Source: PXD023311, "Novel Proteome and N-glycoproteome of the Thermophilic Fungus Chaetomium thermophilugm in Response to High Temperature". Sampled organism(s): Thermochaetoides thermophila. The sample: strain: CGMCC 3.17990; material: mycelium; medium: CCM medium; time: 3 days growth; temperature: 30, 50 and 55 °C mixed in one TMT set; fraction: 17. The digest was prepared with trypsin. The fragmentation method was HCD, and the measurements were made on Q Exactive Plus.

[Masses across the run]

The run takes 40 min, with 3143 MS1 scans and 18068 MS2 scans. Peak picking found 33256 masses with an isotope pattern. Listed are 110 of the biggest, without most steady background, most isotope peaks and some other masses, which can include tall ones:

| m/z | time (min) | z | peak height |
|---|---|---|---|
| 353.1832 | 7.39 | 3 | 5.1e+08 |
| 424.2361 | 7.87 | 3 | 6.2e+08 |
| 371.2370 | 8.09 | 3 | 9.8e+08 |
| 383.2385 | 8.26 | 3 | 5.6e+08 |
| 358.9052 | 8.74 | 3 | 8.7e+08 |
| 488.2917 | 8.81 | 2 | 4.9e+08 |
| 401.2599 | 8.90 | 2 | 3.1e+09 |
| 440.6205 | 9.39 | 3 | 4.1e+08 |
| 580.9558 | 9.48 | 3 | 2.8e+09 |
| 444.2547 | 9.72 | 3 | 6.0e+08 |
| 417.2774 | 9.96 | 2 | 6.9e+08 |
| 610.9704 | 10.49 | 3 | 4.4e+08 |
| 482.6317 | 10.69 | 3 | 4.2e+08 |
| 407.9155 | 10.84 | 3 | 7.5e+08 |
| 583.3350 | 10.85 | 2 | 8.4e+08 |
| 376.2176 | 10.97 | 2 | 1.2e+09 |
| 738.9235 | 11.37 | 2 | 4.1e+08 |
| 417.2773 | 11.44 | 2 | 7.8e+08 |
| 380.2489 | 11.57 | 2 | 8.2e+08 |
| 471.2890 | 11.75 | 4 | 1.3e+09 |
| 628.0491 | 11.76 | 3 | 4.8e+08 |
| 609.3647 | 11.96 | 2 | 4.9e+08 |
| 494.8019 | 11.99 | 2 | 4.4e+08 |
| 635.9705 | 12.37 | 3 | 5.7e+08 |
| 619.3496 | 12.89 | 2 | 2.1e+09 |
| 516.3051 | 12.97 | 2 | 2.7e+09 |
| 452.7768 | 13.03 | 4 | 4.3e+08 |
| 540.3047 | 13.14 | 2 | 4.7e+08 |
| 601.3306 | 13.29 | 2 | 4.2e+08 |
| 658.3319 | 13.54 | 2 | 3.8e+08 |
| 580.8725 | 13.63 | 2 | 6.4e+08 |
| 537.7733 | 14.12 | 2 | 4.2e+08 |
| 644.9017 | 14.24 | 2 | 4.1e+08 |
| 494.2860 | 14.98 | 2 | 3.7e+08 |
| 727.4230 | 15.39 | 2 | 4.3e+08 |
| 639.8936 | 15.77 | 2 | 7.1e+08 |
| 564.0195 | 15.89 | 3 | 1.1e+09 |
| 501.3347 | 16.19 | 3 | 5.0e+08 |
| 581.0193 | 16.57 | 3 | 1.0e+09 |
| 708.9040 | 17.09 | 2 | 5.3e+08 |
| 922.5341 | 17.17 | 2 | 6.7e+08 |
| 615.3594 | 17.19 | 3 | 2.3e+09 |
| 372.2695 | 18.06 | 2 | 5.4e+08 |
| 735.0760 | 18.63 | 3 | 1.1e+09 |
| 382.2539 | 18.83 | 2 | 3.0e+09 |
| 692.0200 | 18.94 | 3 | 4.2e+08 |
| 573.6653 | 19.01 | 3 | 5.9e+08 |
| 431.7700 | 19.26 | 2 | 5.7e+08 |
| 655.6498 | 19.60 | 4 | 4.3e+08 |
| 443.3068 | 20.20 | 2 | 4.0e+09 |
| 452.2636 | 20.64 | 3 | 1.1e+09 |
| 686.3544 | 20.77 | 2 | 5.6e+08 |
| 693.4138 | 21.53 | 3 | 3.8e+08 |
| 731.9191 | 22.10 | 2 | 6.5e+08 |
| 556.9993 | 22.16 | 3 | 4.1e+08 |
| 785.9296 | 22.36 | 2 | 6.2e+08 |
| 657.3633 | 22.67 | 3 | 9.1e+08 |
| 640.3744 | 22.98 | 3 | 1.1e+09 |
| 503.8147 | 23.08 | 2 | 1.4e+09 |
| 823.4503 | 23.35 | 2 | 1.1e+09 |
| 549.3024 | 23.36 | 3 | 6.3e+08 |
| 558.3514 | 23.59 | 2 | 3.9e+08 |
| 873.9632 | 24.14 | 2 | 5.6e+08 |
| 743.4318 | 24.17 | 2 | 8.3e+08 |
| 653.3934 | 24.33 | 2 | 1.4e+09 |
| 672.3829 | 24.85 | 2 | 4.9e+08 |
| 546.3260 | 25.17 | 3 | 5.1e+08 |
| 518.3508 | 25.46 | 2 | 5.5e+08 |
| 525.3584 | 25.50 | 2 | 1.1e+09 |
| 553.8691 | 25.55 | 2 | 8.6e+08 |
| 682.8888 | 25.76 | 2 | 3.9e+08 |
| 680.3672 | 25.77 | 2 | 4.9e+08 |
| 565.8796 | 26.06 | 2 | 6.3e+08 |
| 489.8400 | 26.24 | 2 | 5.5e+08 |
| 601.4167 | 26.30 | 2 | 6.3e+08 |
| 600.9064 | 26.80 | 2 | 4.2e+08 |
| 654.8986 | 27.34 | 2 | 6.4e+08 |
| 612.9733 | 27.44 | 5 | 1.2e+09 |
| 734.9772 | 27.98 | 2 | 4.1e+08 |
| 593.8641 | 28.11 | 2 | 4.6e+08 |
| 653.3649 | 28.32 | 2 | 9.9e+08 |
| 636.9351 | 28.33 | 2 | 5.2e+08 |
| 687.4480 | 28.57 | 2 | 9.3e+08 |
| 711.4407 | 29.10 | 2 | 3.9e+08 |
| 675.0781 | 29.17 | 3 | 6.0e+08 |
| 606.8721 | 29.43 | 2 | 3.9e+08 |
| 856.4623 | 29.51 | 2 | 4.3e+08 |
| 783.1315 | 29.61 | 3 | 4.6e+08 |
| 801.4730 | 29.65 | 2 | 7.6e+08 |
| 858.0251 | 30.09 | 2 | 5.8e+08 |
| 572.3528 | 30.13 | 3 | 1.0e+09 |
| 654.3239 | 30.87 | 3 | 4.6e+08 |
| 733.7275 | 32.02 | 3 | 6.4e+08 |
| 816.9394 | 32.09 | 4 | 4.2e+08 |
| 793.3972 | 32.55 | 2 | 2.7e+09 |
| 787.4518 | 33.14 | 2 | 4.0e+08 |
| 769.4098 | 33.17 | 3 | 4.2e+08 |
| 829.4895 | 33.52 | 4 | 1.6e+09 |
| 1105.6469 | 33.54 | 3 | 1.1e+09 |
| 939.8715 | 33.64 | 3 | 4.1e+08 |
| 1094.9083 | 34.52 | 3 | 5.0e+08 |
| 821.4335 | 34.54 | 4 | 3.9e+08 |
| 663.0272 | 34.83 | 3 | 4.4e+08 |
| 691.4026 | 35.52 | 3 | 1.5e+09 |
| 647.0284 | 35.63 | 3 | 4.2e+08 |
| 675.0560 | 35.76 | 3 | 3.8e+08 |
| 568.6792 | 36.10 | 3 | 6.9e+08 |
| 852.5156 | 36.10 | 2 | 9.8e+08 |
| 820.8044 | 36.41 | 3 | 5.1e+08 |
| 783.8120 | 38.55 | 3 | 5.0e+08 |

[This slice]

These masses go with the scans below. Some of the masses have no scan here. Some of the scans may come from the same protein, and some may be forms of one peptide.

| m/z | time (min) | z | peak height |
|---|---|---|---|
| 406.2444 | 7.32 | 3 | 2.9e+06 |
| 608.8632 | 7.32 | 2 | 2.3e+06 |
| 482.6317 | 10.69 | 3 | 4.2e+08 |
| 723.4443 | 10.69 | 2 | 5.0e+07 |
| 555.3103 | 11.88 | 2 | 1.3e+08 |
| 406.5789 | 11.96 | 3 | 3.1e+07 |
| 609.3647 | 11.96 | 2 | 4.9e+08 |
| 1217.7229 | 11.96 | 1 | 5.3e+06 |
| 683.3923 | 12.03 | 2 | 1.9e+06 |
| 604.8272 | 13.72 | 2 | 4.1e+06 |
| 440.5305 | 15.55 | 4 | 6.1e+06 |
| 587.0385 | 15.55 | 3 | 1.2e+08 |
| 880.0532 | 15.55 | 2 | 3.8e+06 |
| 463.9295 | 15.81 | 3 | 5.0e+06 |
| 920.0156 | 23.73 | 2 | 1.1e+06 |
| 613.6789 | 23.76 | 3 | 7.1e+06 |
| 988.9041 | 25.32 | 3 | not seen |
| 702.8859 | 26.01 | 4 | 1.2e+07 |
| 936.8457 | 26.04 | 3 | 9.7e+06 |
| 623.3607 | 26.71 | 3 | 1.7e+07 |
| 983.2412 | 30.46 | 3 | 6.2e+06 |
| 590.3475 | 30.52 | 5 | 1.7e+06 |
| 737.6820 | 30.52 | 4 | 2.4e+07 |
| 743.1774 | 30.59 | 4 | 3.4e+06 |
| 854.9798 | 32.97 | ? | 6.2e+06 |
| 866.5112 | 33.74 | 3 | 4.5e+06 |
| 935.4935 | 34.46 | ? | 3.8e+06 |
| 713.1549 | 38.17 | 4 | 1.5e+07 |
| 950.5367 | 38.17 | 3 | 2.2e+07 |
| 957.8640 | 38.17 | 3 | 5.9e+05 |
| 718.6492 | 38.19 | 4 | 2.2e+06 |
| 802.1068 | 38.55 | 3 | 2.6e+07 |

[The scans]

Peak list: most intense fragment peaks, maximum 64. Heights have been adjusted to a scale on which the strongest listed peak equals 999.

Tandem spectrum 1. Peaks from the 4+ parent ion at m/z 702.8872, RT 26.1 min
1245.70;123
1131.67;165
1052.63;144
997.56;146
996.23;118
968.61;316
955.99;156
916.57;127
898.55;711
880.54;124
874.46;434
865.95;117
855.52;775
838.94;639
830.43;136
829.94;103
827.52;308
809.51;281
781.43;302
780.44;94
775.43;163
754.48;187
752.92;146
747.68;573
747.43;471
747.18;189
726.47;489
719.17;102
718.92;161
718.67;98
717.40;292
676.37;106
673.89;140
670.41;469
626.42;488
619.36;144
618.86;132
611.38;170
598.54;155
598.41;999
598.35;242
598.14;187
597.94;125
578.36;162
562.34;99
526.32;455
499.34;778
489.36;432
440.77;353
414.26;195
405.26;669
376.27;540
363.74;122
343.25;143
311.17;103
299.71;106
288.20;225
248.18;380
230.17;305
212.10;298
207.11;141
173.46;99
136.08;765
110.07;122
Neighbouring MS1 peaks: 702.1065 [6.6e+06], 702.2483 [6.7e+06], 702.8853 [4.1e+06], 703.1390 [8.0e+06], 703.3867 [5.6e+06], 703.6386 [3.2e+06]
Best candidate: [+229.1629]-IGVVQTAYAN[+0.9840]GASTNYITQHLK[+229.1629]
Estimated probability: 0.90
Protein: Phosphoacetylglucosamine mutase (CTHT_0052760, G0SDR9, Chaetomium thermophilum)
Identified fragments: [(376.27, "y1"), (489.36, "y2"), (626.42, "y3"), (754.48, "y4"), (855.52, "y5"), (968.61, "y6"), (1131.67, "y7"), (1245.70, "y8"), (673.89, "y9^2+"), (717.40, "y10^2+"), (752.92, "y11^2+"), (781.43, "y12^2+"), (838.94, "y13^2+"), (874.46, "y14^2+"), (955.99, "y15^2+"), (343.25, "b1"), (499.34, "b3"), (598.41, "b4"), (726.47, "b5"), (827.52, "b6"), (898.55, "b7"), (829.94, "y13-18^2+"), (830.43, "y13-17^2+"), (865.95, "y14-17^2+"), (809.51, "b6-18"), (880.54, "b7-18"), (110.07, "imm H"), (136.08, "imm Y"), (230.17, "intact tag")]

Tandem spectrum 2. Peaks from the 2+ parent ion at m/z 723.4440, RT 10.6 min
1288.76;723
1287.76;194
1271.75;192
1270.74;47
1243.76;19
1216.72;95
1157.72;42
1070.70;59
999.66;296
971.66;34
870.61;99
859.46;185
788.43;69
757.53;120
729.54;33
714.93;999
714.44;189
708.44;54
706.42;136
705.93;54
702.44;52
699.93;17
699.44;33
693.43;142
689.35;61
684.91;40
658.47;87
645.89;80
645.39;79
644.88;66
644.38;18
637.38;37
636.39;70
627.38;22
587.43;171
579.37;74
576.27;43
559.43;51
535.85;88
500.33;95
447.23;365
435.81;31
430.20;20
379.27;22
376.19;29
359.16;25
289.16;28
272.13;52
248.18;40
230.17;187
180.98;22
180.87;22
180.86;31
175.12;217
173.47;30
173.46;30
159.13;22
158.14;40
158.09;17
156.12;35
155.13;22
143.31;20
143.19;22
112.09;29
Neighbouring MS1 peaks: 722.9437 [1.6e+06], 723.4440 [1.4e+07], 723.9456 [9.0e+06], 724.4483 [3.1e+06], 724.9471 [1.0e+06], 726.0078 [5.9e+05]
Best candidate: [+229.1629]-K[+229.1629]AVIEASNR
Estimated probability: 0.99
Protein: Iron-sulfur cluster biogenesis chaperone, mitochondrial (CTHT_0033740, G0S5V3, Chaetomium thermophilum)
Identified fragments: [(175.12, "y1"), (289.16, "y2"), (376.19, "y3"), (447.23, "y4"), (576.27, "y5"), (689.35, "y6"), (788.43, "y7"), (859.46, "y8"), (587.43, "b1"), (658.47, "b2"), (757.53, "b3"), (870.61, "b4"), (435.81, "b4^2+"), (999.66, "b5"), (500.33, "b5^2+"), (1070.70, "b6"), (535.85, "b6^2+"), (1157.72, "b7"), (579.37, "b7^2+"), (636.39, "b8^2+"), (158.09, "y1-17"), (272.13, "y2-17"), (359.16, "y3-17"), (430.20, "y4-17"), (627.38, "b8-18^2+"), (559.43, "a1"), (729.54, "a3"), (971.66, "a5"), (714.44, "prec-18^2+"), (714.93, "prec-17^2+"), (112.09, "imm R-17"), (230.17, "intact tag")]

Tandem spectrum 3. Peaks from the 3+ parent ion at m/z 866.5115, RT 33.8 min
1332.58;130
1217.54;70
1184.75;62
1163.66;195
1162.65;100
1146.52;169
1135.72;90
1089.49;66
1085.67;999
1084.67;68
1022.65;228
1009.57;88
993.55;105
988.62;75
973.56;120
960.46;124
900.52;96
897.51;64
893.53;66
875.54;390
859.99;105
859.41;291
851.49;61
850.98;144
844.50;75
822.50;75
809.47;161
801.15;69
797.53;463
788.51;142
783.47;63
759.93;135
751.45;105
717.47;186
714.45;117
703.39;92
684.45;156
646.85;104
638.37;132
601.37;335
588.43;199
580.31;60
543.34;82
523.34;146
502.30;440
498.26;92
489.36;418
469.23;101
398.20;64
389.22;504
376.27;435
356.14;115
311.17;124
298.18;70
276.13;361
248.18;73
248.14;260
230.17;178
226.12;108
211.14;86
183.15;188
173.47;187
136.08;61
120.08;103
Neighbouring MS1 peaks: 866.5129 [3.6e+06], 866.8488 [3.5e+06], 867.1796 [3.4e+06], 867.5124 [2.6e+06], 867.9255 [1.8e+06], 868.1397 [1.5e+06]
Best candidate: no confident match

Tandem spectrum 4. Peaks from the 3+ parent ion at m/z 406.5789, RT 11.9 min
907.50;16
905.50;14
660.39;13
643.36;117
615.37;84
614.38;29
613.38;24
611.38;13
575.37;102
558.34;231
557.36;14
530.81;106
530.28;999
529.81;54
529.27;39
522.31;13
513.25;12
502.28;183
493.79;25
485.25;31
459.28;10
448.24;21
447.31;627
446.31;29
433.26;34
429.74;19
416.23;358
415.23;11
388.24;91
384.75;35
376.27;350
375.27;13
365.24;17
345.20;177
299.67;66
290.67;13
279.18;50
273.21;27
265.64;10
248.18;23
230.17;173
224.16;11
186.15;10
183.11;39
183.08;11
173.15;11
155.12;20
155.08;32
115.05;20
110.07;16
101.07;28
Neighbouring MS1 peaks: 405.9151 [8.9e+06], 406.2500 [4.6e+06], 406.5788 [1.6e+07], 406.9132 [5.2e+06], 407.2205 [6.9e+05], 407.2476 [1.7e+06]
Best candidate: [+229.1629]-DANLQAK[+229.1629]
Estimated probability: 0.98
Protein: Iron-sulfur cluster biogenesis chaperone, mitochondrial (CTHT_0033740, G0S5V3, Chaetomium thermophilum)
Identified fragments: [(376.27, "y1"), (447.31, "y2"), (224.16, "y2^2+"), (575.37, "y3"), (345.20, "b1"), (416.23, "b2"), (530.28, "b3"), (643.36, "b4"), (557.36, "y3-18"), (558.34, "y3-17"), (513.25, "b3-17"), (388.24, "a2"), (502.28, "a3"), (615.37, "a4"), (101.07, "imm Q"), (230.17, "intact tag")]

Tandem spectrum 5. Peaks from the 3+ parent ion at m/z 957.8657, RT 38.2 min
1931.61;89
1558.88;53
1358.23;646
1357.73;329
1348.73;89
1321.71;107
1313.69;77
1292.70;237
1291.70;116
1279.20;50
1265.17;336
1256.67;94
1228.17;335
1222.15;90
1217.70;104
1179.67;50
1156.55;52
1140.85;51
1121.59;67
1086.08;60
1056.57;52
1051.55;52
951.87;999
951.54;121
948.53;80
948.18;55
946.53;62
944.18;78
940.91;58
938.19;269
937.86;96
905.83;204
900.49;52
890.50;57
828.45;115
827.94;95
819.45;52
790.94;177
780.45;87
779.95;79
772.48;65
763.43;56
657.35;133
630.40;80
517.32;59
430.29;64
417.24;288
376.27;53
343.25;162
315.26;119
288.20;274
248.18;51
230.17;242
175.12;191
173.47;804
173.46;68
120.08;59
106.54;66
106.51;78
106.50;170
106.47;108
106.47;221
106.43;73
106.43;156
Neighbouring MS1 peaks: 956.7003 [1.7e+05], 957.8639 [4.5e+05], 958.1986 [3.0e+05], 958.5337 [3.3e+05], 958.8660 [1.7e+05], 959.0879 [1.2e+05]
Best candidate: [+229.1629]-ISSLAASFIGDLVESAGLK[+229.1629]DELR and a sodium ion in place of a proton (+21.982 Da), position not fixed by the fragments
Estimated probability: 0.90
Protein: Phosphoacetylglucosamine mutase (CTHT_0052760, G0SDR9, Chaetomium thermophilum)
Identified fragments: [(175.12, "y1"), (288.20, "y2"), (417.24, "y3"), (1217.70, "y9"), (1558.88, "y12"), (779.95, "y12^2+"), (1086.08, "y18^2+"), (1121.59, "y19^2+"), (1265.17, "y22^2+"), (343.25, "b1"), (430.29, "b2"), (517.32, "b3"), (630.40, "b4"), (772.48, "b6"), (1313.69, "b11"), (1228.17, "b20^2+"), (1292.70, "b21^2+"), (315.26, "a1"), (951.87, "prec-18^3+"), (120.08, "imm F"), (230.17, "intact tag"), (780.45, "y12^2+ isotope")]

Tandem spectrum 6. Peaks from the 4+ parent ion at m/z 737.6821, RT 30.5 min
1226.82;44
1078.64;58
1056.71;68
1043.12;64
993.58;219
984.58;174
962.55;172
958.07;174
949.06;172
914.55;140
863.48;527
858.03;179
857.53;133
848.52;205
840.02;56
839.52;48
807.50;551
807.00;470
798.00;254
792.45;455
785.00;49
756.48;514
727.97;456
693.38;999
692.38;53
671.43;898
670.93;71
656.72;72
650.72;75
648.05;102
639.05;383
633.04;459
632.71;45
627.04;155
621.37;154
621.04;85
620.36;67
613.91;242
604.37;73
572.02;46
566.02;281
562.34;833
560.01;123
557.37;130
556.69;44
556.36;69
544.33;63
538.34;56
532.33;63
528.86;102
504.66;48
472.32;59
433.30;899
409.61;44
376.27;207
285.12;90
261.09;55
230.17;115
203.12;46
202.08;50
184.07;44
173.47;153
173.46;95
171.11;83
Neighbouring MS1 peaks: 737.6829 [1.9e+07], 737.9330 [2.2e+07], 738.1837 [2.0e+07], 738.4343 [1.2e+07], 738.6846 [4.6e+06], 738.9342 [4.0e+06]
Best candidate: [+229.1629]-VK[+229.1629]GTVIGIDLGTTNSAVAVMEGK[+229.1629]
Estimated probability: 0.99
Protein: Iron-sulfur cluster biogenesis chaperone, mitochondrial (CTHT_0033740, G0S5V3, Chaetomium thermophilum)
Identified fragments: [(376.27, "y1"), (433.30, "y2"), (562.34, "y3"), (693.38, "y4"), (792.45, "y5"), (863.48, "y6"), (962.55, "y7"), (472.32, "b5^2+"), (1056.71, "b6"), (528.86, "b6^2+"), (557.37, "b7^2+"), (1226.82, "b8"), (613.91, "b8^2+"), (671.43, "b9^2+"), (727.97, "b10^2+"), (756.48, "b11^2+"), (807.00, "b12^2+"), (857.53, "b13^2+"), (914.55, "b14^2+"), (958.07, "b15^2+"), (993.58, "b16^2+"), (1043.12, "b17^2+"), (1078.64, "b18^2+"), (544.33, "y3-18"), (798.00, "b12-18^2+"), (848.52, "b13-18^2+"), (949.06, "b15-18^2+"), (984.58, "b16-18^2+"), (171.11, "internal IG"), (184.07, "internal NS-18"), (202.08, "internal NS"), (261.09, "internal ME"), (230.17, "intact tag"), (807.50, "b12^2+ isotope"), (858.03, "b13^2+ isotope")]

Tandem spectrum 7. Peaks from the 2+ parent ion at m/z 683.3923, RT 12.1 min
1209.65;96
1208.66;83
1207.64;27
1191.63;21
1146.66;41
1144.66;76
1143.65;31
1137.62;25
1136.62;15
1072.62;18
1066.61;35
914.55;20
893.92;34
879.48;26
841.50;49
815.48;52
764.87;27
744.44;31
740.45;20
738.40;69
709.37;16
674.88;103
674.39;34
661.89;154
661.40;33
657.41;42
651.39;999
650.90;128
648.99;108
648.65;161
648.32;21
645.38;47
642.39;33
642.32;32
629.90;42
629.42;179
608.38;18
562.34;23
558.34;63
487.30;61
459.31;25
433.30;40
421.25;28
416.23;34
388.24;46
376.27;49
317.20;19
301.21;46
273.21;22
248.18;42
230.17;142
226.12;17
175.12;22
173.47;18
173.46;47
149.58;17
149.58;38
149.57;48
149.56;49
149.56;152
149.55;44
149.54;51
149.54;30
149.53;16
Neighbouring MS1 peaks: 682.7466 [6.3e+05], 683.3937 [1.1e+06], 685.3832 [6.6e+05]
Against scan 6, the neutral mass is about 1581.93 Da lighter. Recurring here: scan 6's y1, y2 and y3.
Best candidate: [+229.1629]-SAVAVM[+15.9949]EGK[+229.1629]
Estimated probability: 0.90
Protein: Iron-sulfur cluster biogenesis chaperone, mitochondrial (CTHT_0033740, G0S5V3, Chaetomium thermophilum)
Identified fragments: [(376.27, "y1"), (433.30, "y2"), (562.34, "y3"), (709.37, "y4"), (879.48, "y6"), (317.20, "b1"), (388.24, "b2"), (487.30, "b3"), (558.34, "b4"), (657.41, "b5"), (645.38, "y4-64"), (744.44, "y5-64"), (815.48, "y6-64"), (914.55, "y7-64"), (740.45, "b6-64"), (459.31, "a3"), (629.42, "a5"), (651.39, "prec-64^2+"), (674.39, "prec-18^2+"), (674.88, "prec-17^2+"), (230.17, "intact tag")]

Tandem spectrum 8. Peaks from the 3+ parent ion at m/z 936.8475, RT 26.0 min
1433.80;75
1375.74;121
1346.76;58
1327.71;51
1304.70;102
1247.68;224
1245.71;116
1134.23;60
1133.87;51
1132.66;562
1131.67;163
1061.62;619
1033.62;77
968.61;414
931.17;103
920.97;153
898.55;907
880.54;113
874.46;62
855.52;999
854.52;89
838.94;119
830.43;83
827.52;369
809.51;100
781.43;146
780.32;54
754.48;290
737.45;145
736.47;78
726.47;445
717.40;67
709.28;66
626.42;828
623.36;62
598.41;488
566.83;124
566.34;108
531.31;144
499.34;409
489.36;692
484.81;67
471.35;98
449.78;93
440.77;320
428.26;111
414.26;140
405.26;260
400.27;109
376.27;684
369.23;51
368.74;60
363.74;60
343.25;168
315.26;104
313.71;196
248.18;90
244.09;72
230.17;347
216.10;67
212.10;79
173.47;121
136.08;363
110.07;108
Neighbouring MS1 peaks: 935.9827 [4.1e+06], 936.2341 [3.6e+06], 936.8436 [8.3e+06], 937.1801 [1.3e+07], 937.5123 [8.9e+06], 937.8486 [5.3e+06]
The same neutral mass as scan 1, in a different charge state and at about the same time. Shared peaks include scan 1's y5, y6, y7, y8, y10^2+, y12^2+, y13^2+ and y14^2+.
Best candidate: [+229.1629]-IGVVQTAYAN[+0.9840]GASTNYITQHLK[+229.1629]
Estimated probability: 0.99
Protein: Phosphoacetylglucosamine mutase (CTHT_0052760, G0SDR9, Chaetomium thermophilum)
Identified fragments: [(376.27, "y1"), (489.36, "y2"), (626.42, "y3"), (313.71, "y3^2+"), (754.48, "y4"), (855.52, "y5"), (428.26, "y5^2+"), (968.61, "y6"), (484.81, "y6^2+"), (1131.67, "y7"), (566.34, "y7^2+"), (1245.71, "y8"), (623.36, "y8^2+"), (1346.76, "y9"), (1433.80, "y10"), (717.40, "y10^2+"), (781.43, "y12^2+"), (838.94, "y13^2+"), (874.46, "y14^2+"), (343.25, "b1"), (400.27, "b2"), (499.34, "b3"), (598.41, "b4"), (726.47, "b5"), (827.52, "b6"), (898.55, "b7"), (1061.62, "b8"), (1132.66, "b9"), (1247.68, "b10"), (1304.70, "b11"), (1375.74, "b12"), (736.47, "y4-18"), (737.45, "y4-17"), (369.23, "y4-17^2+"), (830.43, "y13-17^2+"), (809.51, "b6-18"), (880.54, "b7-18"), (315.26, "a1"), (471.35, "a3"), (1033.62, "a8"), (931.17, "prec-17^3+"), (216.10, "internal TN"), (244.09, "internal AN[+0.9840]G"), (110.07, "imm H"), (136.08, "imm Y"), (230.17, "intact tag")]

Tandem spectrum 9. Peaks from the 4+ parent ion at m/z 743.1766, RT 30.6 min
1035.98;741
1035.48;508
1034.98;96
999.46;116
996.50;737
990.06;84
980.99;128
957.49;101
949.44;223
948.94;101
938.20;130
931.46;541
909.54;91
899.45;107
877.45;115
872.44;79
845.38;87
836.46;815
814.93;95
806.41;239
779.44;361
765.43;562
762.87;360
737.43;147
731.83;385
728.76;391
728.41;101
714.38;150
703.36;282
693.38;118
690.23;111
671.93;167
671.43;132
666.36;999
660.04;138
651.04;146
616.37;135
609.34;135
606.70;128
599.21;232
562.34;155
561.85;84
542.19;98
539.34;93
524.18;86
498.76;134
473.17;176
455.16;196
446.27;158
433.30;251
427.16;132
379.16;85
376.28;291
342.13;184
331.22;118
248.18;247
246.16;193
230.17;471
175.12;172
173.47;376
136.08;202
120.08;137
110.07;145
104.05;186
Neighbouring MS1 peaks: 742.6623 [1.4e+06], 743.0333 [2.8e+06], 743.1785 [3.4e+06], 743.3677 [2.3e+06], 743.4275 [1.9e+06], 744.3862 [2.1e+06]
Best candidate: none found

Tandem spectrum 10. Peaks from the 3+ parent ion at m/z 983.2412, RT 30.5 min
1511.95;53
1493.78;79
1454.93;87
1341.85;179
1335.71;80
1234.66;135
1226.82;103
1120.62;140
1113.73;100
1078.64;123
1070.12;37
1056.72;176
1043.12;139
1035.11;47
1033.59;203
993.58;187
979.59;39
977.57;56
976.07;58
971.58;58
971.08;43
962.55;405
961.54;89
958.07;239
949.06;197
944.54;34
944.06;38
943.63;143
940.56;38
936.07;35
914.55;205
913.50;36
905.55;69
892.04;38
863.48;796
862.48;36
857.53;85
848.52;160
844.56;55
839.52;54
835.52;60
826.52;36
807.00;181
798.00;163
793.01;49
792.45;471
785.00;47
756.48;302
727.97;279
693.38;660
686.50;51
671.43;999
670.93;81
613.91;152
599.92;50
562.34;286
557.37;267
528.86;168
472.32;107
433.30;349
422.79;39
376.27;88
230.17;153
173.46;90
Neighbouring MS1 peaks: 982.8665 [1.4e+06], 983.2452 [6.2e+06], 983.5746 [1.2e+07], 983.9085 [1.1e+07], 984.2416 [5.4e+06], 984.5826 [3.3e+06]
Same neutral mass as scan 6, at another charge and at about the same time. The peaks in common include that scan's b18^2+, y1, y2, y3, y4, y5, y6 and y7.
Best candidate: [+229.1629]-VK[+229.1629]GTVIGIDLGTTNSAVAVMEGK[+229.1629]
Estimated probability: 0.99
Protein: Iron-sulfur cluster biogenesis chaperone, mitochondrial (CTHT_0033740, G0S5V3, Chaetomium thermophilum)
Identified fragments: [(376.27, "y1"), (433.30, "y2"), (562.34, "y3"), (693.38, "y4"), (792.45, "y5"), (863.48, "y6"), (962.55, "y7"), (1033.59, "y8"), (1120.62, "y9"), (1234.66, "y10"), (1335.71, "y11"), (1493.78, "y13"), (686.50, "b2"), (844.56, "b4"), (422.79, "b4^2+"), (943.63, "b5"), (472.32, "b5^2+"), (1056.72, "b6"), (528.86, "b6^2+"), (1113.73, "b7"), (557.37, "b7^2+"), (1226.82, "b8"), (613.91, "b8^2+"), (1341.85, "b9"), (671.43, "b9^2+"), (1454.93, "b10"), (727.97, "b10^2+"), (1511.95, "b11"), (756.48, "b11^2+"), (807.00, "b12^2+"), (857.53, "b13^2+"), (914.55, "b14^2+"), (958.07, "b15^2+"), (993.58, "b16^2+"), (1043.12, "b17^2+"), (1078.64, "b18^2+"), (944.54, "y7-18"), (798.00, "b12-18^2+"), (848.52, "b13-18^2+"), (905.55, "b14-18^2+"), (949.06, "b15-18^2+"), (1070.12, "b18-17^2+"), (977.57, "prec-17^3+"), (230.17, "intact tag")]

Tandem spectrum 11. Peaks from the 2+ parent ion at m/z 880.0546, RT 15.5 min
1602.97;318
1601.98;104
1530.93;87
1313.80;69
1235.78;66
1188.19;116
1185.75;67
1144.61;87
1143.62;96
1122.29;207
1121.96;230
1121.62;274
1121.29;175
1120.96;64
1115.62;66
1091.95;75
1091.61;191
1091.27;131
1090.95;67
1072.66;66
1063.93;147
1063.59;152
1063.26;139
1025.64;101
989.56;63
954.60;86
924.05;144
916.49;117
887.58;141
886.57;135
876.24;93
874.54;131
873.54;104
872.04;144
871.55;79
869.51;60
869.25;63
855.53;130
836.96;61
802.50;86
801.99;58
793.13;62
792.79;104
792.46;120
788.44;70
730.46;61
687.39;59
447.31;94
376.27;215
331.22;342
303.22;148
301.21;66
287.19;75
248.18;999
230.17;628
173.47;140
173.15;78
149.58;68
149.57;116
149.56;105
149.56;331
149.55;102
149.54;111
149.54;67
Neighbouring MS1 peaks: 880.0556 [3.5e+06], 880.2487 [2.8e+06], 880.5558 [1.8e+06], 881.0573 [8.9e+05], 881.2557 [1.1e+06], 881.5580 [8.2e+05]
Compared with scan 4, the neutral mass is about 541.38 Da heavier. Recurring here: that scan's y1 and y2. Moved by the same mass: that scan's b1 to 886.57 (b4 here).
Best candidate: [+229.1629]-ALK[+229.1629]DANLQAK[+229.1629]
Estimated probability: 0.90
Protein: Iron-sulfur cluster biogenesis chaperone, mitochondrial (CTHT_0033740, G0S5V3, Chaetomium thermophilum)
Identified fragments: [(376.27, "y1"), (447.31, "y2"), (802.50, "y5"), (873.54, "y6"), (301.21, "b1"), (886.57, "b4"), (230.17, "intact tag"), (887.58, "b4 isotope")]

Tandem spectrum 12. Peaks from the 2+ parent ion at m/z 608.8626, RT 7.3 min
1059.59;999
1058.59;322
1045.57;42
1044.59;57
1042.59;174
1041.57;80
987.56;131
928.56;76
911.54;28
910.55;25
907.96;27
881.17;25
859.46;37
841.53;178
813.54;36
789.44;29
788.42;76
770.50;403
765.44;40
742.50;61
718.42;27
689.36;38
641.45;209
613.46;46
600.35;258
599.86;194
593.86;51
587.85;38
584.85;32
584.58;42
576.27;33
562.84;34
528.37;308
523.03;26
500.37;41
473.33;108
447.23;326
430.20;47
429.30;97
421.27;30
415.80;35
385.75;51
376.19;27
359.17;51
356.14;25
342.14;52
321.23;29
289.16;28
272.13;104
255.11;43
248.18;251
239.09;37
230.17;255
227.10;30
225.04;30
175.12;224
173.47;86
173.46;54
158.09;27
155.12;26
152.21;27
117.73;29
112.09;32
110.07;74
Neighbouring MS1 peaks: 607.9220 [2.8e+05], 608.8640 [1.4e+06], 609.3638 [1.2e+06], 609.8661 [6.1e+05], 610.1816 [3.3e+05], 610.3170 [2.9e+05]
Relative to scan 2, this peptide measures about 229.16 Da lighter. The peaks in common include scan 2's y1, y2, y3, y4, y5, y6, y7 and y8. Shifted by that mass, divided by the ion's charge: scan 2's b2 to 429.30, b3 to 528.37, b4 to 641.45, b4^2+ to 321.23, b5 to 770.50.
Best candidate: [+229.1629]-KAVIEASNR
Estimated probability: 0.95
Protein: Iron-sulfur cluster biogenesis chaperone, mitochondrial (CTHT_0033740, G0S5V3, Chaetomium thermophilum)
Identified fragments: [(175.12, "y1"), (289.16, "y2"), (376.19, "y3"), (447.23, "y4"), (576.27, "y5"), (689.36, "y6"), (788.42, "y7"), (859.46, "y8"), (429.30, "b2"), (528.37, "b3"), (641.45, "b4"), (321.23, "b4^2+"), (770.50, "b5"), (385.75, "b5^2+"), (841.53, "b6"), (421.27, "b6^2+"), (928.56, "b7"), (158.09, "y1-17"), (272.13, "y2-17"), (359.17, "y3-17"), (430.20, "y4-17"), (910.55, "b7-18"), (911.54, "b7-17"), (500.37, "a3"), (613.46, "a4"), (742.50, "a5"), (813.54, "a6"), (599.86, "prec-18^2+"), (600.35, "prec-17^2+"), (112.09, "imm R-17"), (230.17, "intact tag")]

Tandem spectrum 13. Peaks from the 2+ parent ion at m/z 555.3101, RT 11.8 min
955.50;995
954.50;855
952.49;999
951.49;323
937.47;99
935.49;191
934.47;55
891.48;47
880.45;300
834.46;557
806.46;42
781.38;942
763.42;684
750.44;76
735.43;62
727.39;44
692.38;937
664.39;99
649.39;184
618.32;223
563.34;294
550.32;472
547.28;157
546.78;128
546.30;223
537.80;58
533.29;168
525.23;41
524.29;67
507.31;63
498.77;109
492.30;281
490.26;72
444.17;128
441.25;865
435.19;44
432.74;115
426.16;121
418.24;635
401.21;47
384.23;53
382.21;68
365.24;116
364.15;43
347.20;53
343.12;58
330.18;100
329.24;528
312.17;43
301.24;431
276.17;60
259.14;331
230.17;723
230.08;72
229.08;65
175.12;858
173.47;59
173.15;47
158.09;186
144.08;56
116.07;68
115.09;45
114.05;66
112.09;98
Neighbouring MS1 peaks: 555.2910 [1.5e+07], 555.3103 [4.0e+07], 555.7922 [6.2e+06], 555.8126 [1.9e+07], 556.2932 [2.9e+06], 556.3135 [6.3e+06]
Best candidate: [+229.1629]-VYAEAATR
Estimated probability: 0.99
Protein: Phosphoacetylglucosamine mutase (CTHT_0052760, G0SDR9, Chaetomium thermophilum)
Identified fragments: [(175.12, "y1"), (276.17, "y2"), (347.20, "y3"), (418.24, "y4"), (547.28, "y5"), (618.32, "y6"), (781.38, "y7"), (329.24, "b1"), (492.30, "b2"), (563.34, "b3"), (692.38, "b4"), (763.42, "b5"), (834.46, "b6"), (935.49, "b7"), (158.09, "y1-17"), (259.14, "y2-17"), (330.18, "y3-17"), (401.21, "y4-17"), (301.24, "a1"), (664.39, "a4"), (735.43, "a5"), (806.46, "a6"), (364.15, "internal YAE"), (435.19, "internal YAEA"), (112.09, "imm R-17"), (230.17, "intact tag")]

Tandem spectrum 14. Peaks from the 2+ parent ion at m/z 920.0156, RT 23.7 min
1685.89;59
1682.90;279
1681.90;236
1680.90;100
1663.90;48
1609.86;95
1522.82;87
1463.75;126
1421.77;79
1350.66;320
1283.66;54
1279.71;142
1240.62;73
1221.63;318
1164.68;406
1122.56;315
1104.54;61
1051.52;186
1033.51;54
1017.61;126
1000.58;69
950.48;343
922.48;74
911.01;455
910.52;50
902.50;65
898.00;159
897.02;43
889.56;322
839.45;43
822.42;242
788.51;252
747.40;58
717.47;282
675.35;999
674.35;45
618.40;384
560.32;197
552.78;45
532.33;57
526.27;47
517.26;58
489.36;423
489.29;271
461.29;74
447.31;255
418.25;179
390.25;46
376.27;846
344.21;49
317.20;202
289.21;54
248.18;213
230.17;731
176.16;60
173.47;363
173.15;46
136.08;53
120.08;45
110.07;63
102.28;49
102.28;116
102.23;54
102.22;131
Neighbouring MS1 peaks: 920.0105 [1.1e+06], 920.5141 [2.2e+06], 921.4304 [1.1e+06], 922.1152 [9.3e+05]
Best candidate: [+229.1629]-STAADFQTAVEIK[+229.1629]
Estimated probability: 0.99
Protein: Iron-sulfur cluster biogenesis chaperone, mitochondrial (CTHT_0033740, G0S5V3, Chaetomium thermophilum)
Identified fragments: [(376.27, "y1"), (489.36, "y2"), (618.40, "y3"), (717.47, "y4"), (788.51, "y5"), (889.56, "y6"), (1017.61, "y7"), (1164.68, "y8"), (1279.71, "y9"), (1421.77, "y11"), (1522.82, "y12"), (317.20, "b1"), (418.25, "b2"), (489.29, "b3"), (560.32, "b4"), (675.35, "b5"), (822.42, "b6"), (950.48, "b7"), (1051.52, "b8"), (1122.56, "b9"), (1221.63, "b10"), (1350.66, "b11"), (1463.75, "b12"), (1000.58, "y7-17"), (1033.51, "b8-18"), (1104.54, "b9-18"), (289.21, "a1"), (390.25, "a2"), (461.29, "a3"), (532.33, "a4"), (922.48, "a7"), (911.01, "prec-18^2+"), (120.08, "imm F"), (230.17, "intact tag")]

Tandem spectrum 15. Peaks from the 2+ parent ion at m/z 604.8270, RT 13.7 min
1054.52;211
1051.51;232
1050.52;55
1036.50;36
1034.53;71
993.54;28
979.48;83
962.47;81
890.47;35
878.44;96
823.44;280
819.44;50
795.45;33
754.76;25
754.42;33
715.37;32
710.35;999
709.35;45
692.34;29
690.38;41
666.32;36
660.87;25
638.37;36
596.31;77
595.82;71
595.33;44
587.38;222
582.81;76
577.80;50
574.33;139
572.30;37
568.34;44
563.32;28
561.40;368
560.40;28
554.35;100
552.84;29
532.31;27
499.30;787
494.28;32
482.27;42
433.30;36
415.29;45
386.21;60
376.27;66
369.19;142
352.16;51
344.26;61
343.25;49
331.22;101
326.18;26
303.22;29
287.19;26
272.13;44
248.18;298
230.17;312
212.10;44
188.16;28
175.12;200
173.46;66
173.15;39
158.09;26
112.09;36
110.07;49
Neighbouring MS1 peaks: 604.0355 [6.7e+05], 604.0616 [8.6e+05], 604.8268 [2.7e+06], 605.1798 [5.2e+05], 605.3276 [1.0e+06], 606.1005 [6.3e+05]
Best candidate: [+229.1629]-TYTDLPNR
Estimated probability: 0.99
Protein: Phosphoacetylglucosamine mutase (CTHT_0052760, G0SDR9, Chaetomium thermophilum)
Identified fragments: [(175.12, "y1"), (386.21, "y3"), (499.30, "y4"), (715.37, "y6"), (878.44, "y7"), (331.22, "b1"), (494.28, "b2"), (595.33, "b3"), (710.35, "b4"), (823.44, "b5"), (1034.53, "b7"), (158.09, "y1-17"), (272.13, "y2-17"), (369.19, "y3-17"), (482.27, "y4-17"), (692.34, "b4-18"), (303.22, "a1"), (795.45, "a5"), (595.82, "prec-18^2+"), (596.31, "prec-17^2+"), (212.10, "internal PN"), (112.09, "imm R-17"), (230.17, "intact tag")]

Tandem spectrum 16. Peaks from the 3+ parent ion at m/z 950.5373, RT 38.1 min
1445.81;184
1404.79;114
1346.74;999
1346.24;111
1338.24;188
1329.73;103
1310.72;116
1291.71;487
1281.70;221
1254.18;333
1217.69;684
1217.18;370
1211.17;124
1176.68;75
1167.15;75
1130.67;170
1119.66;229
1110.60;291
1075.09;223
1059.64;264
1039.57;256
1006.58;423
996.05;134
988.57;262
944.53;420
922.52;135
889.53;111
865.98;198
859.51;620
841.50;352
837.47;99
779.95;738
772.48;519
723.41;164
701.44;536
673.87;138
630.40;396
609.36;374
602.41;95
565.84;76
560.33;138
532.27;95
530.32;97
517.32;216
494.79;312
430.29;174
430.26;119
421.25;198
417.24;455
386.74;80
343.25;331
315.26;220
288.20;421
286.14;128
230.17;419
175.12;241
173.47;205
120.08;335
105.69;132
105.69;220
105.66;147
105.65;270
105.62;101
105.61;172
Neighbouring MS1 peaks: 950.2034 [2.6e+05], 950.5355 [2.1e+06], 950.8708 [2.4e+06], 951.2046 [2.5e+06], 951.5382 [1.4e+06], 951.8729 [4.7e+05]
Against scan 5, this peptide measures about 21.99 Da lighter. Recurring here: scan 5's b3, b4, b6, y1, y2, y3, y9 and y12^2+. Moved by the same mass, divided by the ion's charge: that scan's b11 to 1291.71, b20^2+ to 1217.18, b21^2+ to 1281.70, y18^2+ to 1075.09, y19^2+ to 1110.60.
Best candidate: [+229.1629]-ISSLAASFIGDLVESAGLK[+229.1629]DELR
Estimated probability: 0.99
Protein: Phosphoacetylglucosamine mutase (CTHT_0052760, G0SDR9, Chaetomium thermophilum)
Identified fragments: [(175.12, "y1"), (288.20, "y2"), (417.24, "y3"), (532.27, "y4"), (889.53, "y5"), (1059.64, "y7"), (530.32, "y7^2+"), (1130.67, "y8"), (565.84, "y8^2+"), (1217.69, "y9"), (609.36, "y9^2+"), (1346.74, "y10"), (673.87, "y10^2+"), (1445.81, "y11"), (723.41, "y11^2+"), (779.95, "y12^2+"), (837.47, "y13^2+"), (865.98, "y14^2+"), (922.52, "y15^2+"), (996.05, "y16^2+"), (1039.57, "y17^2+"), (1075.09, "y18^2+"), (1110.60, "y19^2+"), (1167.15, "y20^2+"), (1254.18, "y22^2+"), (343.25, "b1"), (430.29, "b2"), (517.32, "b3"), (630.40, "b4"), (701.44, "b5"), (772.48, "b6"), (859.51, "b7"), (1006.58, "b8"), (1119.66, "b9"), (1176.68, "b10"), (1291.71, "b11"), (1404.79, "b12"), (1217.18, "b20^2+"), (1281.70, "b21^2+"), (1338.24, "b22^2+"), (841.50, "b7-18"), (988.57, "b8-18"), (315.26, "a1"), (602.41, "a4"), (944.53, "prec-18^3+"), (286.14, "internal IGD"), (120.08, "imm F"), (230.17, "intact tag")]

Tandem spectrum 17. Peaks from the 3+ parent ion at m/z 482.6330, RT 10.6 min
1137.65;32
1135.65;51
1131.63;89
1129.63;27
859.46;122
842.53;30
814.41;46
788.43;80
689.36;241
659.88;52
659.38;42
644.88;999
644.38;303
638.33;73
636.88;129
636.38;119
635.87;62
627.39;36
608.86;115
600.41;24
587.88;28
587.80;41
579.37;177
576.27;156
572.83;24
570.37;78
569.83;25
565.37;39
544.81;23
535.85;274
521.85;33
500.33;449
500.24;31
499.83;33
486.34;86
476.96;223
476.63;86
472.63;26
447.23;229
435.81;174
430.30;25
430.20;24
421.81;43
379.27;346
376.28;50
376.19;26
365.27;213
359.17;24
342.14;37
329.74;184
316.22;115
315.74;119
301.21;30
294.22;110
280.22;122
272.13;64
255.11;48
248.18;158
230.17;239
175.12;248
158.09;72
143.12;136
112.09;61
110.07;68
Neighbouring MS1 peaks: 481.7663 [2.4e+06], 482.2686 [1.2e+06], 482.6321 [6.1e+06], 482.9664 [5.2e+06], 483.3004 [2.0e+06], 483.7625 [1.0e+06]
The same neutral mass as scan 2, in a different charge state and at about the same time. Recurring here: that scan's b7^2+, y1, y3, y4, y5, y6, y7 and y8.
Best candidate: [+229.1629]-K[+229.1629]AVIEASNR
Estimated probability: 0.99
Protein: Iron-sulfur cluster biogenesis chaperone, mitochondrial (CTHT_0033740, G0S5V3, Chaetomium thermophilum)
Identified fragments: [(175.12, "y1"), (376.19, "y3"), (447.23, "y4"), (576.27, "y5"), (689.36, "y6"), (788.43, "y7"), (859.46, "y8"), (294.22, "b1^2+"), (329.74, "b2^2+"), (379.27, "b3^2+"), (435.81, "b4^2+"), (500.33, "b5^2+"), (535.85, "b6^2+"), (579.37, "b7^2+"), (158.09, "y1-17"), (272.13, "y2-17"), (359.17, "y3-17"), (430.20, "y4-17"), (570.37, "b7-18^2+"), (627.39, "b8-18^2+"), (476.63, "prec-18^3+"), (476.96, "prec-17^3+"), (112.09, "imm R-17"), (230.17, "intact tag")]

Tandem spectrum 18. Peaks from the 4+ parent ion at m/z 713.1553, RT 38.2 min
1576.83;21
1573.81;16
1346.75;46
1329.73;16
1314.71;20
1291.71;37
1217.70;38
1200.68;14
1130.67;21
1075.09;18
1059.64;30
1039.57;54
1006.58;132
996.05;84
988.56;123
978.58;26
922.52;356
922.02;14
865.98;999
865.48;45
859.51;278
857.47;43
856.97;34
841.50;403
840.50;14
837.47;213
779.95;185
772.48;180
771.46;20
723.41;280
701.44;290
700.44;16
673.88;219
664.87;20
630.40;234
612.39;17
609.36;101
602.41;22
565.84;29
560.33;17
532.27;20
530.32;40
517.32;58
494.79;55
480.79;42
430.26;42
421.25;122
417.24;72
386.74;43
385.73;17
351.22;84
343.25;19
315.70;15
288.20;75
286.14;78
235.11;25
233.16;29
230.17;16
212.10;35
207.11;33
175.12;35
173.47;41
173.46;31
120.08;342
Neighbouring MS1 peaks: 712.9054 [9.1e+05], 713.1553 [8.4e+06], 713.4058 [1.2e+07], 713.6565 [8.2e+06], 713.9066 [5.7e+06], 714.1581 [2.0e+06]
The same neutral mass as scan 16, at another charge and at about the same time. Recurring here: scan 16's y11^2+, y12^2+, y13^2+, y14^2+, y15^2+, y16^2+, y17^2+ and y18^2+.
Best candidate: [+229.1629]-ISSLAASFIGDLVESAGLK[+229.1629]DELR
Estimated probability: 0.99
Protein: Phosphoacetylglucosamine mutase (CTHT_0052760, G0SDR9, Chaetomium thermophilum)
Identified fragments: [(175.12, "y1"), (288.20, "y2"), (417.24, "y3"), (532.27, "y4"), (1059.64, "y7"), (530.32, "y7^2+"), (1130.67, "y8"), (565.84, "y8^2+"), (1217.70, "y9"), (609.36, "y9^2+"), (1346.75, "y10"), (673.88, "y10^2+"), (723.41, "y11^2+"), (779.95, "y12^2+"), (837.47, "y13^2+"), (865.98, "y14^2+"), (922.52, "y15^2+"), (996.05, "y16^2+"), (1039.57, "y17^2+"), (1075.09, "y18^2+"), (343.25, "b1"), (517.32, "b3"), (630.40, "b4"), (701.44, "b5"), (772.48, "b6"), (859.51, "b7"), (1006.58, "b8"), (1291.71, "b11"), (1200.68, "y9-17"), (1329.73, "y10-17"), (664.87, "y10-18^2+"), (856.97, "y14-18^2+"), (857.47, "y14-17^2+"), (612.39, "b4-18"), (841.50, "b7-18"), (988.56, "b8-18"), (602.41, "a4"), (978.58, "a8"), (207.11, "internal SF-28"), (235.11, "internal SF"), (286.14, "internal IGD"), (120.08, "imm F"), (230.17, "intact tag")]

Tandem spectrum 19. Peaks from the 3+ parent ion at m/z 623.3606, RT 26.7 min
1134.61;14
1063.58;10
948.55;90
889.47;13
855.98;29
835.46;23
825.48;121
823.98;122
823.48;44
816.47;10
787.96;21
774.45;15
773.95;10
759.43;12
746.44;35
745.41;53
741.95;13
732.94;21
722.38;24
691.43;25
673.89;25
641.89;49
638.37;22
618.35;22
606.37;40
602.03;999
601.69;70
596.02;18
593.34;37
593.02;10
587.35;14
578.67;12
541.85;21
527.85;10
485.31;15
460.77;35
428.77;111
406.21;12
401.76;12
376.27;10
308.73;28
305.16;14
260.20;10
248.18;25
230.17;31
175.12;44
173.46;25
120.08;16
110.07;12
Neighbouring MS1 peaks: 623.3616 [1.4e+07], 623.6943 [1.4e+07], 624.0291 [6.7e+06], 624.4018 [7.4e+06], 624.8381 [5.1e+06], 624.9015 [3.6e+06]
Best candidate: [+229.1629]-M[+15.9949]K[+229.1629]ADLLEAVTFR
Estimated probability: 0.99
Protein: Phosphoacetylglucosamine mutase (CTHT_0052760, G0SDR9, Chaetomium thermophilum)
Identified fragments: [(175.12, "y1"), (593.34, "y5"), (722.38, "y6"), (835.46, "y7"), (948.55, "y8"), (1063.58, "y9"), (1134.61, "y10"), (746.44, "y11^2+"), (460.77, "b4^2+"), (638.37, "b7^2+"), (673.89, "b8^2+"), (773.95, "b10^2+"), (305.16, "y2-17"), (406.21, "y3-17"), (602.03, "prec-64^3+"), (120.08, "imm F"), (230.17, "intact tag"), (774.45, "b10^2+ isotope")]

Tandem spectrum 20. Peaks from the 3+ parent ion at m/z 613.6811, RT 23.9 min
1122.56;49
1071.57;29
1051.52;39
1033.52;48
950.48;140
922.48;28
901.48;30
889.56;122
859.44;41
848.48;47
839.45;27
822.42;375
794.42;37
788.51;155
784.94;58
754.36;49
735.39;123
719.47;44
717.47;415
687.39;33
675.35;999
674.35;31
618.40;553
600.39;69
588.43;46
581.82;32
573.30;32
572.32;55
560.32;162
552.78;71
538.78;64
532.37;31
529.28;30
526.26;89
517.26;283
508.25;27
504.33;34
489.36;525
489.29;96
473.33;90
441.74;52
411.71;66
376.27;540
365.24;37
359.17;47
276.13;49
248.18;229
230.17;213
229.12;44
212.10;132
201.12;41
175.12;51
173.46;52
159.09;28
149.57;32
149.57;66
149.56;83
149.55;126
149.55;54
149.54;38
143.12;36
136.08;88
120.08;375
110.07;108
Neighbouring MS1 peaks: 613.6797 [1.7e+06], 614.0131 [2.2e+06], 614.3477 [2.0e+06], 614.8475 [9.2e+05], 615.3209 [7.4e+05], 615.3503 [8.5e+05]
The same neutral mass as scan 14, in a different charge state and at about the same time. The peaks in common include scan 14's b8, b9, y1, y2, y3, y4, y5 and y6.
Best candidate: [+229.1629]-STAADFQTAVEIK[+229.1629]
Estimated probability: 0.99
Protein: Iron-sulfur cluster biogenesis chaperone, mitochondrial (CTHT_0033740, G0S5V3, Chaetomium thermophilum)
Identified fragments: [(376.27, "y1"), (489.36, "y2"), (618.40, "y3"), (717.47, "y4"), (788.51, "y5"), (889.56, "y6"), (489.29, "b3"), (560.32, "b4"), (675.35, "b5"), (822.42, "b6"), (950.48, "b7"), (1051.52, "b8"), (1122.56, "b9"), (600.39, "y3-18"), (1033.52, "b8-18"), (794.42, "a6"), (922.48, "a7"), (201.12, "internal VE-28"), (229.12, "internal VE"), (276.13, "internal FQ"), (120.08, "imm F"), (230.17, "intact tag")]

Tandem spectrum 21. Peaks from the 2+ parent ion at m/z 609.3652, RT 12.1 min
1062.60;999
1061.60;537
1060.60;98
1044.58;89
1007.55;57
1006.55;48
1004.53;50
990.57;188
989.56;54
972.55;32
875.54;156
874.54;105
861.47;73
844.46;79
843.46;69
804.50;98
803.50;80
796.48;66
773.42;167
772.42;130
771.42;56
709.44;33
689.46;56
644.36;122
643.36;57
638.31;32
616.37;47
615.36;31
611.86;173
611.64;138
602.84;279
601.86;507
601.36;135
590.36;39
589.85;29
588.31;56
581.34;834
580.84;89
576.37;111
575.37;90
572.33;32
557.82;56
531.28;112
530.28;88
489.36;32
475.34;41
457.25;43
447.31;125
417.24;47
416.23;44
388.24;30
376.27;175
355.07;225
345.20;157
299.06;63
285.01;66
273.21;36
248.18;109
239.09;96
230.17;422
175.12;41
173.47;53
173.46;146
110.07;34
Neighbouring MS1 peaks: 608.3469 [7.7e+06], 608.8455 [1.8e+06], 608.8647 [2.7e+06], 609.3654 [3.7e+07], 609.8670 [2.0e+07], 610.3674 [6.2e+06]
Same neutral mass as scan 4, at another charge and at about the same time. The peaks in common include scan 4's b1, b2, b3, b4, y1, y2 and y3.
Best candidate: [+229.1629]-DANLQAK[+229.1629]
Estimated probability: 0.90
Protein: Iron-sulfur cluster biogenesis chaperone, mitochondrial (CTHT_0033740, G0S5V3, Chaetomium thermophilum)
Identified fragments: [(376.27, "y1"), (447.31, "y2"), (575.37, "y3"), (345.20, "b1"), (416.23, "b2"), (530.28, "b3"), (643.36, "b4"), (771.42, "b5"), (388.24, "a2"), (615.36, "a4"), (230.17, "intact tag")]

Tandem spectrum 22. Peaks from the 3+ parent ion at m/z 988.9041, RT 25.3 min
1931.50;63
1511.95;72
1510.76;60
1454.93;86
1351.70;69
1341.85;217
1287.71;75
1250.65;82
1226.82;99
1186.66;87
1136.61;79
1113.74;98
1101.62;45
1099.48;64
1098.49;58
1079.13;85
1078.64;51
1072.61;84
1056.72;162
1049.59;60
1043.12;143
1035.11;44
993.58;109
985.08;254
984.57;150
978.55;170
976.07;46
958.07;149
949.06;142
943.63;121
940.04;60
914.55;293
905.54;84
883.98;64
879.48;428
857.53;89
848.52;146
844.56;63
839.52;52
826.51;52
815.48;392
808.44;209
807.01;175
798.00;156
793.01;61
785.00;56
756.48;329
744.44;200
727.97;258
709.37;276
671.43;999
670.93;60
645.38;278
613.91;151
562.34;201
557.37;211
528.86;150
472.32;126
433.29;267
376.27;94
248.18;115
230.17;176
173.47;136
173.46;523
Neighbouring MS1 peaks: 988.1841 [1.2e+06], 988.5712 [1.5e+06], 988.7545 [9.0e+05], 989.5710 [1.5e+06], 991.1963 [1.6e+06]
Best candidate: [+229.1629]-VK[+229.1629]GTVIGIDLGTTNSAVAVM[+15.9949]EGK[+229.1629] selected as M+1
Estimated probability: 0.99
Protein: Iron-sulfur cluster biogenesis chaperone, mitochondrial (CTHT_0033740, G0S5V3, Chaetomium thermophilum)
Identified fragments: [(376.27, "y1"), (433.29, "y2"), (562.34, "y3"), (709.37, "y4"), (808.44, "y5"), (879.48, "y6"), (978.55, "y7"), (1049.59, "y8"), (1136.61, "y9"), (1250.65, "y10"), (1351.70, "y11"), (844.56, "b4"), (943.63, "b5"), (472.32, "b5^2+"), (1056.72, "b6"), (528.86, "b6^2+"), (1113.74, "b7"), (557.37, "b7^2+"), (1226.82, "b8"), (613.91, "b8^2+"), (1341.85, "b9"), (671.43, "b9^2+"), (1454.93, "b10"), (727.97, "b10^2+"), (1511.95, "b11"), (756.48, "b11^2+"), (807.01, "b12^2+"), (857.53, "b13^2+"), (914.55, "b14^2+"), (958.07, "b15^2+"), (993.58, "b16^2+"), (1043.12, "b17^2+"), (1078.64, "b18^2+"), (645.38, "y4-64"), (744.44, "y5-64"), (815.48, "y6-64"), (1072.61, "y9-64"), (1186.66, "y10-64"), (1287.71, "y11-64"), (798.00, "b12-18^2+"), (848.52, "b13-18^2+"), (905.54, "b14-18^2+"), (949.06, "b15-18^2+"), (984.57, "b16-18^2+"), (985.08, "b16-17^2+"), (230.17, "intact tag"), (1079.13, "b18^2+ isotope")]

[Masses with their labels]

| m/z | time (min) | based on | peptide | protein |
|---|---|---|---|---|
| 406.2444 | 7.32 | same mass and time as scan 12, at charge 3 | [+229.1629]-KAVIEASNR | Iron-sulfur cluster biogenesis chaperone, mitochondrial (G0S5V3) |
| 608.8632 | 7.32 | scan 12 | [+229.1629]-KAVIEASNR | Iron-sulfur cluster biogenesis chaperone, mitochondrial (G0S5V3) |
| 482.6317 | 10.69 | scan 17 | [+229.1629]-K[+229.1629]AVIEASNR | Iron-sulfur cluster biogenesis chaperone, mitochondrial (G0S5V3) |
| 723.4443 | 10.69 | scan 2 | [+229.1629]-K[+229.1629]AVIEASNR | Iron-sulfur cluster biogenesis chaperone, mitochondrial (G0S5V3) |
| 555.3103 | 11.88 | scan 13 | [+229.1629]-VYAEAATR | Phosphoacetylglucosamine mutase (G0SDR9) |
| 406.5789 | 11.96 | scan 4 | [+229.1629]-DANLQAK[+229.1629] | Iron-sulfur cluster biogenesis chaperone, mitochondrial (G0S5V3) |
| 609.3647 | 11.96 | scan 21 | [+229.1629]-DANLQAK[+229.1629] | Iron-sulfur cluster biogenesis chaperone, mitochondrial (G0S5V3) |
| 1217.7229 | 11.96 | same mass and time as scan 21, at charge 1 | [+229.1629]-DANLQAK[+229.1629] | Iron-sulfur cluster biogenesis chaperone, mitochondrial (G0S5V3) |
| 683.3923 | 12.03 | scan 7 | [+229.1629]-SAVAVM[+15.9949]EGK[+229.1629] | Iron-sulfur cluster biogenesis chaperone, mitochondrial (G0S5V3) |
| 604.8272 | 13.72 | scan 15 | [+229.1629]-TYTDLPNR | Phosphoacetylglucosamine mutase (G0SDR9) |
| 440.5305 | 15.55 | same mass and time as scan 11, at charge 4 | [+229.1629]-ALK[+229.1629]DANLQAK[+229.1629] | Iron-sulfur cluster biogenesis chaperone, mitochondrial (G0S5V3) |
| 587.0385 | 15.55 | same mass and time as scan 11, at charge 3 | [+229.1629]-ALK[+229.1629]DANLQAK[+229.1629] | Iron-sulfur cluster biogenesis chaperone, mitochondrial (G0S5V3) |
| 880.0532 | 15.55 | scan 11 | [+229.1629]-ALK[+229.1629]DANLQAK[+229.1629] | Iron-sulfur cluster biogenesis chaperone, mitochondrial (G0S5V3) |
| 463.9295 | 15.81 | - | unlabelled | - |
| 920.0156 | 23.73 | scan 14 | [+229.1629]-STAADFQTAVEIK[+229.1629] | Iron-sulfur cluster biogenesis chaperone, mitochondrial (G0S5V3) |
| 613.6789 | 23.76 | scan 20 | [+229.1629]-STAADFQTAVEIK[+229.1629] | Iron-sulfur cluster biogenesis chaperone, mitochondrial (G0S5V3) |
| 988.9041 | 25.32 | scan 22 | [+229.1629]-VK[+229.1629]GTVIGIDLGTTNSAVAVM[+15.9949]EGK[+229.1629] selected as M+1 | Iron-sulfur cluster biogenesis chaperone, mitochondrial (G0S5V3) |
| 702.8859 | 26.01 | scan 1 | [+229.1629]-IGVVQTAYAN[+0.9840]GASTNYITQHLK[+229.1629] | Phosphoacetylglucosamine mutase (G0SDR9) |
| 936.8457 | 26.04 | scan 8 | [+229.1629]-IGVVQTAYAN[+0.9840]GASTNYITQHLK[+229.1629] | Phosphoacetylglucosamine mutase (G0SDR9) |
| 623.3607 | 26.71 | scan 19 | [+229.1629]-M[+15.9949]K[+229.1629]ADLLEAVTFR | Phosphoacetylglucosamine mutase (G0SDR9) |
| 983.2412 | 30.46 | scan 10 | [+229.1629]-VK[+229.1629]GTVIGIDLGTTNSAVAVMEGK[+229.1629] | Iron-sulfur cluster biogenesis chaperone, mitochondrial (G0S5V3) |
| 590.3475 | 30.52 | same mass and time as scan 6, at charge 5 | [+229.1629]-VK[+229.1629]GTVIGIDLGTTNSAVAVMEGK[+229.1629] | Iron-sulfur cluster biogenesis chaperone, mitochondrial (G0S5V3) |
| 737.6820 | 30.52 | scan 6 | [+229.1629]-VK[+229.1629]GTVIGIDLGTTNSAVAVMEGK[+229.1629] | Iron-sulfur cluster biogenesis chaperone, mitochondrial (G0S5V3) |
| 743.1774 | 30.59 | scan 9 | unlabelled | - |
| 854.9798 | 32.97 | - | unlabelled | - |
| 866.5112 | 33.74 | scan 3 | unlabelled | - |
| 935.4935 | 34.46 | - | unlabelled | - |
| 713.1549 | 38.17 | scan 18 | [+229.1629]-ISSLAASFIGDLVESAGLK[+229.1629]DELR | Phosphoacetylglucosamine mutase (G0SDR9) |
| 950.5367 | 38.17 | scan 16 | [+229.1629]-ISSLAASFIGDLVESAGLK[+229.1629]DELR | Phosphoacetylglucosamine mutase (G0SDR9) |
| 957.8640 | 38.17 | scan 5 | [+229.1629]-ISSLAASFIGDLVESAGLK[+229.1629]DELR with a sodium ion in place of a proton (+21.982 Da) (unlocalised) | Phosphoacetylglucosamine mutase (G0SDR9) |
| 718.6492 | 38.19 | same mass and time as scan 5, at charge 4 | [+229.1629]-ISSLAASFIGDLVESAGLK[+229.1629]DELR + a sodium ion in place of a proton (+21.982 Da) (site open) | Phosphoacetylglucosamine mutase (G0SDR9) |
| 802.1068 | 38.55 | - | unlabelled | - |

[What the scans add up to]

- Scans 1, 5, 8, 13, 15, 16, 18 and 19: 5 peptides of Phosphoacetylglucosamine mutase (CTHT_0052760, G0SDR9, Chaetomium thermophilum). These scans cover residues 35-46, 312-356, 455-462 and 518-525 of its 618 residues.
- Scans 2, 4, 6, 7, 10, 11, 12, 14, 17, 20, 21 and 22: 6 peptides of Iron-sulfur cluster biogenesis chaperone, mitochondrial (CTHT_0033740, G0S5V3, Chaetomium thermophilum). These scans cover residues 39-61, 357-366, 461-473 and 564-572 of its 663 residues.